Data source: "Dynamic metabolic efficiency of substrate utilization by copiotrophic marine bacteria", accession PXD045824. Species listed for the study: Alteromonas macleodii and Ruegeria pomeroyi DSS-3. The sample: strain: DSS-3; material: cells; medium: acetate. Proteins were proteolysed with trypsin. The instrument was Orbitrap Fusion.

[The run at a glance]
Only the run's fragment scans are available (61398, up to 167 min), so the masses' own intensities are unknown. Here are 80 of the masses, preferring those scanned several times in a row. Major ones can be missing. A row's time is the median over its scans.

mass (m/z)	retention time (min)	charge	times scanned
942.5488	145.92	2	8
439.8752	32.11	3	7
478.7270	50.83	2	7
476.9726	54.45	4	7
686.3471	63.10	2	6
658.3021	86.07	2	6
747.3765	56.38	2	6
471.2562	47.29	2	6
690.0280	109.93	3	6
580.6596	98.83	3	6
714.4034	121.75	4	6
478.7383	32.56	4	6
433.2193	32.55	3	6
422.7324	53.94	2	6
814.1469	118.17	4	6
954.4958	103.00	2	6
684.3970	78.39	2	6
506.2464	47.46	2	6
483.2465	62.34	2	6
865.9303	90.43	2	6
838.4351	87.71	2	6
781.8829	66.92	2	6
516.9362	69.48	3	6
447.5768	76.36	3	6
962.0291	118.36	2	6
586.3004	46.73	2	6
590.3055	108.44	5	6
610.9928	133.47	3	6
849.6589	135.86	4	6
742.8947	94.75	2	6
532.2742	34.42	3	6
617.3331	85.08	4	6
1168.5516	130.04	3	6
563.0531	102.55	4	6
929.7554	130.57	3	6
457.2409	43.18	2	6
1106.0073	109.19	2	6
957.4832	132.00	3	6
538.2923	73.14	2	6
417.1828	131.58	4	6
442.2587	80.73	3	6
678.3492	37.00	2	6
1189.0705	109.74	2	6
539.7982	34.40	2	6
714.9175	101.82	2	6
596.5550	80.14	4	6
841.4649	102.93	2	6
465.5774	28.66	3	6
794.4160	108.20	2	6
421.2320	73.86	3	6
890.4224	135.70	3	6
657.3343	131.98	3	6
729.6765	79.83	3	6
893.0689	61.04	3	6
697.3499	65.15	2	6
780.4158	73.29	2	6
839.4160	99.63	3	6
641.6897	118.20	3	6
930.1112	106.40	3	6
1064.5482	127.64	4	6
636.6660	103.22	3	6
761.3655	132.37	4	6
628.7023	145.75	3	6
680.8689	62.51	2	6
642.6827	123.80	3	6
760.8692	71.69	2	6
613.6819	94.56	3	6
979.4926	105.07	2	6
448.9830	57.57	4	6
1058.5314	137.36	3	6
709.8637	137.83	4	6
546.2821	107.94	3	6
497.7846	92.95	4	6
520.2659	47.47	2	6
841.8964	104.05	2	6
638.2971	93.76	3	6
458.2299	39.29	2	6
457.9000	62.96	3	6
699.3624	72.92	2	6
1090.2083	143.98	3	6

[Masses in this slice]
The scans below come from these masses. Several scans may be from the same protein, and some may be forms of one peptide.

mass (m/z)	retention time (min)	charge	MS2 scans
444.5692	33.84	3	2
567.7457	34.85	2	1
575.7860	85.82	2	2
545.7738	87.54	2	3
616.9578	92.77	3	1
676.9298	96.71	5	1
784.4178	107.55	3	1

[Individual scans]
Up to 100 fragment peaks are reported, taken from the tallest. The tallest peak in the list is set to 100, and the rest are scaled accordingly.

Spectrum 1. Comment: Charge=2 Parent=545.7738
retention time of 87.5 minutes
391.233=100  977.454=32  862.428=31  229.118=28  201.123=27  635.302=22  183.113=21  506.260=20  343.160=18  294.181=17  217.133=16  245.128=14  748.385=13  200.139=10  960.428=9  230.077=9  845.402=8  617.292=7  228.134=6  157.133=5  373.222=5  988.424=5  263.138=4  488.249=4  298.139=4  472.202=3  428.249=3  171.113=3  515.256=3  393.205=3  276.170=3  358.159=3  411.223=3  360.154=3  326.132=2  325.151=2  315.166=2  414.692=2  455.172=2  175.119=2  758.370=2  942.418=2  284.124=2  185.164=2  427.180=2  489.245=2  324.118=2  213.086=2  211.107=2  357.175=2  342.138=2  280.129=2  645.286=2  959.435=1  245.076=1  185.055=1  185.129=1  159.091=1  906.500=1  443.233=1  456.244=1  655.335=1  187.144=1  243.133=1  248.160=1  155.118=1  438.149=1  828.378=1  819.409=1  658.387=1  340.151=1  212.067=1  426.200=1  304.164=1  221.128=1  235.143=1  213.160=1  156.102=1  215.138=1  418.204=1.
Shortlist:
  LDNLEDPFK (0.99)
Source protein: Succinate dehydrogenase iron-sulfur subunit (sdhB, Q5LXE7)
Fragment matches:
391.233 y3
977.454 y8
862.428 y7
229.118 b2
201.123 a2
635.302 y5
506.260 y4
343.160 b3
294.181 y2
217.133 internal-PF-CO
245.128 internal-PF
748.385 y6
200.139 internal-NL-CO
960.428 y8-NH3
230.077 internal-DN
845.402 y7-NH3
617.292 y5-H2O
228.134 internal-NL
373.222 y3-H2O
488.249 y4-H2O
472.202 internal-DNLE
428.249 a4
276.170 y2-H2O
358.159 internal-LED
360.154 internal-DPF
326.132 b3-NH3
325.151 b3-H2O
315.166 a3
213.086 internal-DP
211.107 b2-H2O
357.175 internal-NLE
245.076 internal-ED
456.244 b4
243.133 internal-LE
340.151 internal-LED-H2O
215.138 internal-LE-CO

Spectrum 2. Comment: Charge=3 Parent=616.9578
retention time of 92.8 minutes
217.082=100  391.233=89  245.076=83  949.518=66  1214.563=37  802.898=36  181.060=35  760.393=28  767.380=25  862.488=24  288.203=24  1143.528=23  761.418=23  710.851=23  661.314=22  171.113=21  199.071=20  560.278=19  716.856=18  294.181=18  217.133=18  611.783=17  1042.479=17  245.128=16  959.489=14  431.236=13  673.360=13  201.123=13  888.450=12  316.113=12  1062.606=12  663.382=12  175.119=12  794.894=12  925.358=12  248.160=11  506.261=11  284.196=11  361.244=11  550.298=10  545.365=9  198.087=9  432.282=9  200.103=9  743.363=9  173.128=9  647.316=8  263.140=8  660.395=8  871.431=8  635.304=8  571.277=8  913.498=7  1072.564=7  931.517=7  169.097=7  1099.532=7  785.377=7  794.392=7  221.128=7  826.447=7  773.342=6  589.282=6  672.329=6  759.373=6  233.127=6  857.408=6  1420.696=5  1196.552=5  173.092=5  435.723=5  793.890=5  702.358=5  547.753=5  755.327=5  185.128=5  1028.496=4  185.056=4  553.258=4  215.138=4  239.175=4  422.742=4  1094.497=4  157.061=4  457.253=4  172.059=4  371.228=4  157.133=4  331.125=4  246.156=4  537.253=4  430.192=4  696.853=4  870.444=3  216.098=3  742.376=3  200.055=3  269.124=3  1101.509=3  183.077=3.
Against scan 1, this peptide measures about 758.32 Da heavier. The peaks in common include that scan's y2, y3, y4 and y5. Moved by the same mass: scan 1's b4 to 1214.563 (b11 here).
Shortlist:
  DEATGERLDNLEDPFK (0.90)
Source protein: Succinate dehydrogenase iron-sulfur subunit (sdhB, Q5LXE7)
Fragment matches:
217.082 a2
391.233 y3
245.076 b2
1214.563 b11
802.898 y14 2+
767.380 y13 2+
716.856 y12 2+
294.181 y2
316.113 b3
794.894 y14-NH3 2+ M+1
506.261 y4
635.304 y5
794.392 y14-NH3 2+
1196.552 b11-H2O
793.890 y14-H2O 2+
Likely co-fragmented peptide: GSAQSGDAVLAQSLENAAR, charge 3, m/z 615.64; its peaks: y1 175.119, b3 216.098, y2 246.156, y4 431.236, y5 560.278, y6 673.360, y7 760.393, b9 773.342, y8 888.450, y9 959.489

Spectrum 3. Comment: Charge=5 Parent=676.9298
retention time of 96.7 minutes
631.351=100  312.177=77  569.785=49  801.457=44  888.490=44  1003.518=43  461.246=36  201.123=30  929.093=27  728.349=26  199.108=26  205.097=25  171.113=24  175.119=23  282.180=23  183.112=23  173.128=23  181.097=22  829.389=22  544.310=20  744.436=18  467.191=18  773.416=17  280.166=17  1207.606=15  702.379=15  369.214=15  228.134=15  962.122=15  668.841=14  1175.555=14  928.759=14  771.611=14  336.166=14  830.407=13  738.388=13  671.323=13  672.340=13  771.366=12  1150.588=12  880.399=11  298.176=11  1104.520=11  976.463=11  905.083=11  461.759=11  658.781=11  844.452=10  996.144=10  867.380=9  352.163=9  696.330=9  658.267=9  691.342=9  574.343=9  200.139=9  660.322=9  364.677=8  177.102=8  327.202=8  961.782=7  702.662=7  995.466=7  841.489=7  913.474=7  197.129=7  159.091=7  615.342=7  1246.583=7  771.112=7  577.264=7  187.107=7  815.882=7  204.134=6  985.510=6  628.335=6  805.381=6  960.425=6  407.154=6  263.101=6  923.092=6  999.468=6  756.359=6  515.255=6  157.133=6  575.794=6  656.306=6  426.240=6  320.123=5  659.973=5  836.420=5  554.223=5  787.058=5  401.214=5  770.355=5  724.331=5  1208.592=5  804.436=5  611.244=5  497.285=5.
Shortlist:
  ISVPTVAIDGDRDGVDTGTAGHAAQFTGPFDHR (0.99)
Source protein: Hydrolase, alpha/beta fold family (SPO1499, Q5LTB5)
Fragment matches:
312.177 y2
201.123 b2
929.093 y27 3+ M+1
728.349 y6
175.119 y1
282.180 b3-H2O
183.112 b2-H2O
173.128 a2
829.389 y7
280.166 internal-VPT-H2O
369.214 internal-PTVA
962.122 y28 3+ M+1
1175.555 y10
928.759 y27 3+
336.166 y5 2+
671.323 y5
298.176 internal-VPT
1104.520 y9
976.463 y8
905.083 y26 3+
867.380 y25 3+
364.677 y6 2+
961.782 y28 3+
995.466 y29 3+
1246.583 y11
756.359 y14 2+
Likely co-fragmented peptide: FGFDSGIGLGTQR, charge 2, m/z 677.84; its peaks: b2 205.097, b3 352.163, y4 461.246, b4 467.191, b5 554.223, b6 611.244, y6 631.351, b7 724.331, y7 744.436, y8 801.457, y9 888.490, y10 1003.518, y11 1150.588, y12 1207.606

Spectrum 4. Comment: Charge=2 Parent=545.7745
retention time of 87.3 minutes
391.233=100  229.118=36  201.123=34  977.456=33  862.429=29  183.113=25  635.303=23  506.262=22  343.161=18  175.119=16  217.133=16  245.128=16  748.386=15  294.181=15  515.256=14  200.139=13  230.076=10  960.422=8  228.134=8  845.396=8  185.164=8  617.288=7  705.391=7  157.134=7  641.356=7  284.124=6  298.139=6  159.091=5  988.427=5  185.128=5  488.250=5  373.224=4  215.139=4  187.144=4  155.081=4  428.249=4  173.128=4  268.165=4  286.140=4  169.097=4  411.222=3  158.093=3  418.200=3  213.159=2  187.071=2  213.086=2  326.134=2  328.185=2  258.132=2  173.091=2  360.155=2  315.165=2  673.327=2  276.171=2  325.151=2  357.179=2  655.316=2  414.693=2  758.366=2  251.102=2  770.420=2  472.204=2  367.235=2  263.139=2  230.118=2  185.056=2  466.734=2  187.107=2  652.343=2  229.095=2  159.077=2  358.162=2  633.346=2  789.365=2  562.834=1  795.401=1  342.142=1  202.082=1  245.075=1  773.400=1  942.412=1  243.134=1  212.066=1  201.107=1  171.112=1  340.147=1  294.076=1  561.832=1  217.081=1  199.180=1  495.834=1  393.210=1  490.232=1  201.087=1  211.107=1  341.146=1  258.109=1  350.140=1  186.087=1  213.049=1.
The same precursor as scan 1 and at about the same time. Shared peaks include that scan's b3, y2, y3, y4, y5, y6, y7 and y8.
Shortlist:
  LDNLEDPFK (0.99)
Source protein: Succinate dehydrogenase iron-sulfur subunit (sdhB, Q5LXE7)
Fragment matches:
391.233 y3
229.118 b2
201.123 a2
977.456 y8
862.429 y7
635.303 y5
506.262 y4
343.161 b3
217.133 internal-PF-CO
245.128 internal-PF
748.386 y6
294.181 y2
200.139 internal-NL-CO
230.076 internal-DN
960.422 y8-NH3
228.134 internal-NL
845.396 y7-NH3
617.288 y5-H2O
488.250 y4-H2O
373.224 y3-H2O
215.139 internal-LE-CO
213.086 internal-DP
326.134 b3-NH3
360.155 internal-DPF
315.165 a3
276.171 y2-H2O
325.151 b3-H2O
357.179 internal-NLE
472.204 internal-DNLE
230.118 b2 M+1
358.162 internal-LED
202.082 internal-DN-CO
245.075 internal-ED
243.134 internal-LE
340.147 internal-LED-H2O
217.081 internal-ED-CO
211.107 b2-H2O

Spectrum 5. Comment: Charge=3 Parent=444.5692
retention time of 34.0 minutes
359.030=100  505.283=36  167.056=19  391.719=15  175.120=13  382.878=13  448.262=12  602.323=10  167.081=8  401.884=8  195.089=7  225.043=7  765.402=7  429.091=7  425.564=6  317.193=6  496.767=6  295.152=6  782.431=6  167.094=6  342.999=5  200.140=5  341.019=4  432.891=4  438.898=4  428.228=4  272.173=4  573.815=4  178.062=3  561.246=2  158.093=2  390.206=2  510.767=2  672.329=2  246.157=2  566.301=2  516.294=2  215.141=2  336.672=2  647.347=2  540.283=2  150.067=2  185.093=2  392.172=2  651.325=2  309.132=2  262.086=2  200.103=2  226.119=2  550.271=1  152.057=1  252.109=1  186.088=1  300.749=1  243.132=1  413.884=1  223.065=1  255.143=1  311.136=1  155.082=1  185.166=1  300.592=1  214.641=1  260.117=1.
Shortlist:
  GAGHNLPQERPR (0.99)
Source protein: Hydrolase, alpha/beta fold family (SPO1499, Q5LTB5)
Fragment matches:
505.283 y8 2+
391.719 y6 2+
175.120 y1
382.878 y9 3+
448.262 y7 2+
602.323 y10 2+
401.884 y10 3+
765.402 y6-NH3
425.564 y11 3+
496.767 y8-NH3 2+
782.431 y6
438.898 precursor-NH3 3+
272.173 y2
573.815 y9 2+
158.093 a3
309.132 internal-GHN
550.271 b6
186.088 b3
255.143 y2-NH3
214.641 y3 2+

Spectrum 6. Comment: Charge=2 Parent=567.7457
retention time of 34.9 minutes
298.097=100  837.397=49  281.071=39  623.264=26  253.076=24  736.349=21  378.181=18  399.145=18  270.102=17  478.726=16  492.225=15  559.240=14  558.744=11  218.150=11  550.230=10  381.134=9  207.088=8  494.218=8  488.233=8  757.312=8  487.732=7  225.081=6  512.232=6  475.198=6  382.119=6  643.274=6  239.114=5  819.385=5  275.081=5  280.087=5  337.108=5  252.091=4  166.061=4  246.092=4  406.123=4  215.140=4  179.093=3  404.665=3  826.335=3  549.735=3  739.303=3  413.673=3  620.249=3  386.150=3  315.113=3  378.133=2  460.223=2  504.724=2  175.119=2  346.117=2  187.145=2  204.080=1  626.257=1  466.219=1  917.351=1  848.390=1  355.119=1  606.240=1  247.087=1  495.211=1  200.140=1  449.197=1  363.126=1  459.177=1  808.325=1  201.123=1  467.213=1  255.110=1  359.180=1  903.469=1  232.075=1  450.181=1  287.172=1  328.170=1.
Shortlist:
  C[Carbamidomethyl]HTIMNC[Carbamidomethyl]AK (0.99)
Source protein: Succinate dehydrogenase iron-sulfur subunit (sdhB, Q5LXE7)
Fragment matches:
298.097 b2
837.397 y7
623.264 y5
736.349 y6
378.181 y3
399.145 b3
270.102 a2
478.726 y8-H2O 2+
492.225 y4
559.240 precursor-H2O 2+ M+1
558.744 precursor-H2O 2+
218.150 y2
381.134 b3-H2O
494.218 b4-H2O
488.233 y8 2+ M+1
757.312 b6
487.732 y8 2+
512.232 b4
475.198 y4-NH3
643.274 b5
239.114 internal-HT
819.385 y7-H2O
275.081 internal-NC[Carbamidomethyl]
280.087 b2-H2O
246.092 internal-MN
406.123 internal-MNC[Carbamidomethyl]
215.140 internal-TI
739.303 b6-H2O
460.223 internal-TIMN
346.117 internal-NC[Carbamidomethyl]A
187.145 internal-TI-CO
204.080 internal-C[Carbamidomethyl]A-CO
917.351 b7
606.240 y5-NH3
247.087 internal-NC[Carbamidomethyl]-CO
200.140 y2-H2O
459.177 b7 2+
201.123 y2-NH3
232.075 internal-C[Carbamidomethyl]A

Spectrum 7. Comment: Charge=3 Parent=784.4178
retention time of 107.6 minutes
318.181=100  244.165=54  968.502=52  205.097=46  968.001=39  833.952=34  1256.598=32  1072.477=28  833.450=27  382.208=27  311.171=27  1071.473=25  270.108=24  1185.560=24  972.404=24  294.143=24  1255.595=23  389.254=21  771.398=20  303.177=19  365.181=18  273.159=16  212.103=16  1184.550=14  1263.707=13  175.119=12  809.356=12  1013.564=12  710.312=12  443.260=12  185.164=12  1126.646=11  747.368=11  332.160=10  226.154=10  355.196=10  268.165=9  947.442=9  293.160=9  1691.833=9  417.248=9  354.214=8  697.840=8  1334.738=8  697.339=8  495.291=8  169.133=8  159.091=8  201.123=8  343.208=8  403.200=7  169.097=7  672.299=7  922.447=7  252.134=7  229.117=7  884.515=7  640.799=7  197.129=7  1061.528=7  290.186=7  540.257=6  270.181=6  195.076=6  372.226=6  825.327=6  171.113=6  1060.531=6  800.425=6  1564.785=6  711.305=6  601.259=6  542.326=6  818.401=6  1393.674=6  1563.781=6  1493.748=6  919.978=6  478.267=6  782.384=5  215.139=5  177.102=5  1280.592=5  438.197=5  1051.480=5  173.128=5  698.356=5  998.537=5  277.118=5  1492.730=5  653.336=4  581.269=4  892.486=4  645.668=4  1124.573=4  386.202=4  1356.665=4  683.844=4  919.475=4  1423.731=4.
Shortlist:
  FGLVPGDPAYAHIETQLVAQPK (0.99)
Source protein: Hydrolase, alpha/beta fold family (SPO1499, Q5LTB5)
Fragment matches:
318.181 b3
244.165 y2
968.502 y18 2+ M+1
205.097 b2
968.001 y18 2+
833.952 y15 2+ M+1
833.450 y15 2+
270.108 internal-PGD
389.254 a4
1263.707 y11
1013.564 y9
443.260 y4
1126.646 y10
332.160 internal-PAY
226.154 y2-H2O
355.196 y3-NH3
417.248 b4
354.214 y3-H2O
1334.738 y12
403.200 internal-PAYA
884.515 y8
290.186 a3
540.257 internal-PAYAH
270.181 internal-GLV
372.226 y3
601.259 internal-PGDPAY
542.326 y5
919.978 y17 2+ M+1
177.102 a2
438.197 internal-PGDPA
653.336 internal-PAYAHI
919.475 y17 2+
Likely co-fragmented peptide: NPVAIVFDEYDAGR, charge 2, m/z 783.38; its peaks: y1 175.119, b2 212.103, y3 303.177, b3 311.171, b4 382.208, b5 495.291, y5 581.269, y6 710.312, y8 972.404, y9 1071.473, y10 1184.550, y11 1255.595

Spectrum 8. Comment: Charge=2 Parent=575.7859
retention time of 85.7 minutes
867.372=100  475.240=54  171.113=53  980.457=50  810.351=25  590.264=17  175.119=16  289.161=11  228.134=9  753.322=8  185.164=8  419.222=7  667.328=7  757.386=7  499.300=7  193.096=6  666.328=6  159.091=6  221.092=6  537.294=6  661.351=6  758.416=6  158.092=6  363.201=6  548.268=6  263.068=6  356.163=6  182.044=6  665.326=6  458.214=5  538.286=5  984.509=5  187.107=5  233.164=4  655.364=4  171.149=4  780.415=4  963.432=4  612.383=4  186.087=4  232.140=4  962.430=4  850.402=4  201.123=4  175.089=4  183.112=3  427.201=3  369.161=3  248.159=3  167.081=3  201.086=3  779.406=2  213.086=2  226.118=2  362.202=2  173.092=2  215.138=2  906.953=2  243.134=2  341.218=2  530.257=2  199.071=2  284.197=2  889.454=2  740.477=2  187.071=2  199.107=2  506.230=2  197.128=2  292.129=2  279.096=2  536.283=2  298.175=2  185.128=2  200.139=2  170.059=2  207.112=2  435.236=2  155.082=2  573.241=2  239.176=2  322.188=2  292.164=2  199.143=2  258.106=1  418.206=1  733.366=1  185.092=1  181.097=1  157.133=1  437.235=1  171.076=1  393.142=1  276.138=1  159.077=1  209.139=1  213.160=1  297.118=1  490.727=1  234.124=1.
Shortlist:
  AVLGGYDWGGR (0.99)
Source protein: Hydrolase, alpha/beta fold family (SPO1499, Q5LTB5)
Fragment matches:
867.372 y8
475.240 y4
171.113 b2
980.457 y9
810.351 y7
590.264 y5
175.119 y1
289.161 y3
228.134 internal-LGG
185.164 internal-VL-CO
193.096 internal-GY-CO
159.091 imm W
221.092 internal-GY
158.092 y1-NH3
458.214 y4-NH3
963.432 y9-NH3
232.140 y2
341.218 b4
284.197 b3
279.096 internal-YD
573.241 y5-NH3
393.142 internal-GGYD
213.160 internal-VL
490.727 y9 2+

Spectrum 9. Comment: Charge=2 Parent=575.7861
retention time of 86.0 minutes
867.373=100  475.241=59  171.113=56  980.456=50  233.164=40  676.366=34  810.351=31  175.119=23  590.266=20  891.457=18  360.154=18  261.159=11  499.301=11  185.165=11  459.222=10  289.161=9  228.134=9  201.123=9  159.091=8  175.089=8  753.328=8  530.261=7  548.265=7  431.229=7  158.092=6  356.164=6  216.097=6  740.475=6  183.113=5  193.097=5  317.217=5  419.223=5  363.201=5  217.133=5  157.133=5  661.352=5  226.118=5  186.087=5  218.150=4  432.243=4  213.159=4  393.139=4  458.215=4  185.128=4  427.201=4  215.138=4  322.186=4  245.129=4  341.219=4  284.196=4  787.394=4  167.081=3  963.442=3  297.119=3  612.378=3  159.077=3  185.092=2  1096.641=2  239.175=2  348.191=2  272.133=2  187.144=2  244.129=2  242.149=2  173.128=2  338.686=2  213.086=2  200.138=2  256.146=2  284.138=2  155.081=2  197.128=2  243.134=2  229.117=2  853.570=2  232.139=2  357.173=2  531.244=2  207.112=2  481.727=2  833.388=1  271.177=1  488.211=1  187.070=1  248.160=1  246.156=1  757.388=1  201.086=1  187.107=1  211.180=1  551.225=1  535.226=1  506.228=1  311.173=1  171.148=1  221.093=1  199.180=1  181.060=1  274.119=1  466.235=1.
The same precursor as scan 8 and at about the same time. The peaks in common include scan 8's y1, y2, y3, y4, y5, y7, y8 and y9.
Shortlist:
  AVLGGYDWGGR (0.99)
Source protein: Hydrolase, alpha/beta fold family (SPO1499, Q5LTB5)
Fragment matches:
867.373 y8
475.241 y4
171.113 b2
980.456 y9
810.351 y7
175.119 y1
590.266 y5
185.165 internal-VL-CO
289.161 y3
228.134 internal-LGG
159.091 imm W
753.328 y6
158.092 y1-NH3
193.097 internal-GY-CO
213.159 internal-VL
393.139 internal-GGYD
458.215 y4-NH3
341.219 b4
284.196 b3
272.133 y3-NH3
232.139 y2
481.727 y9-H2O 2+
221.093 internal-GY
Likely co-fragmented peptide: FLSQPFDVAK, charge 2, m/z 576.31; its peaks: y2 218.150, b2 261.159, y3 317.217, b3 348.191, y4 432.243, y6 676.366, y8 891.457

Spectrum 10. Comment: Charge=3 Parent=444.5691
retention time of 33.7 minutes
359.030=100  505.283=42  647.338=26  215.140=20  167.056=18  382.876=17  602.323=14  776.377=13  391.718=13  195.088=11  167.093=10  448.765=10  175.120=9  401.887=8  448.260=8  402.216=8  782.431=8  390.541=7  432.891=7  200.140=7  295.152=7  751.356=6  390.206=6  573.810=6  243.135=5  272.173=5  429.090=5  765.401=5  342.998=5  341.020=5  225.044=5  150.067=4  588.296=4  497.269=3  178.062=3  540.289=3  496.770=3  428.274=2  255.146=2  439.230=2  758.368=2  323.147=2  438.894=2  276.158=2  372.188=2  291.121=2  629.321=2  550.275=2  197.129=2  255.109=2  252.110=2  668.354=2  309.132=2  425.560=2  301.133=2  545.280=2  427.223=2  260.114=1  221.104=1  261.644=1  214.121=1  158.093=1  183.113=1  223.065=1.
The same precursor as scan 5 and at about the same time. The peaks in common include that scan's y6 2+, y7 2+, y8 2+, y9 2+, y9 3+, y10 2+, y10 3+ and y11 3+.
Shortlist:
  GAGHNLPQERPR (0.99)
Source protein: Hydrolase, alpha/beta fold family (SPO1499, Q5LTB5)
Fragment matches:
505.283 y8 2+
382.876 y9 3+
602.323 y10 2+
391.718 y6 2+
175.120 y1
401.887 y10 3+
448.260 y7 2+
782.431 y6
295.152 a4
573.810 y9 2+
272.173 y2
765.401 y6-NH3
540.289 y4-NH3
496.770 y8-NH3 2+
428.274 y3
255.146 y2-NH3
439.230 precursor-NH3 3+ M+1
758.368 b8-NH3
323.147 b4
438.894 precursor-NH3 3+
629.321 b7-H2O
550.275 b6
668.354 y5-NH3
309.132 internal-GHN
425.560 y11 3+
158.093 a3

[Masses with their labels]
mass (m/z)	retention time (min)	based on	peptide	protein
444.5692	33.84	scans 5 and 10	GAGHNLPQERPR	Hydrolase, alpha/beta fold family (Q5LTB5)
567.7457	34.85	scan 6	C[Carbamidomethyl]HTIMNC[Carbamidomethyl]AK	sdhB
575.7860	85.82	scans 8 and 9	AVLGGYDWGGR	Hydrolase, alpha/beta fold family (Q5LTB5)
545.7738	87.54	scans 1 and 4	LDNLEDPFK	sdhB
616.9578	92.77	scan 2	DEATGERLDNLEDPFK	sdhB
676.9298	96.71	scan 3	ISVPTVAIDGDRDGVDTGTAGHAAQFTGPFDHR	Hydrolase, alpha/beta fold family (Q5LTB5)
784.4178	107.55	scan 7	FGLVPGDPAYAHIETQLVAQPK	Hydrolase, alpha/beta fold family (Q5LTB5)

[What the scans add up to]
- Scans 1, 2, 4 and 6: 3 peptides of Succinate dehydrogenase iron-sulfur subunit (sdhB, Q5LXE7). These scans cover residues 208-223 and 227-235 of its 259 residues.
- Scans 3, 5, 7, 8, 9 and 10: 4 peptides of Hydrolase, alpha/beta fold family (SPO1499, Q5LTB5). These scans cover residues 96-106, 213-267 and 271-282 of its 297 residues.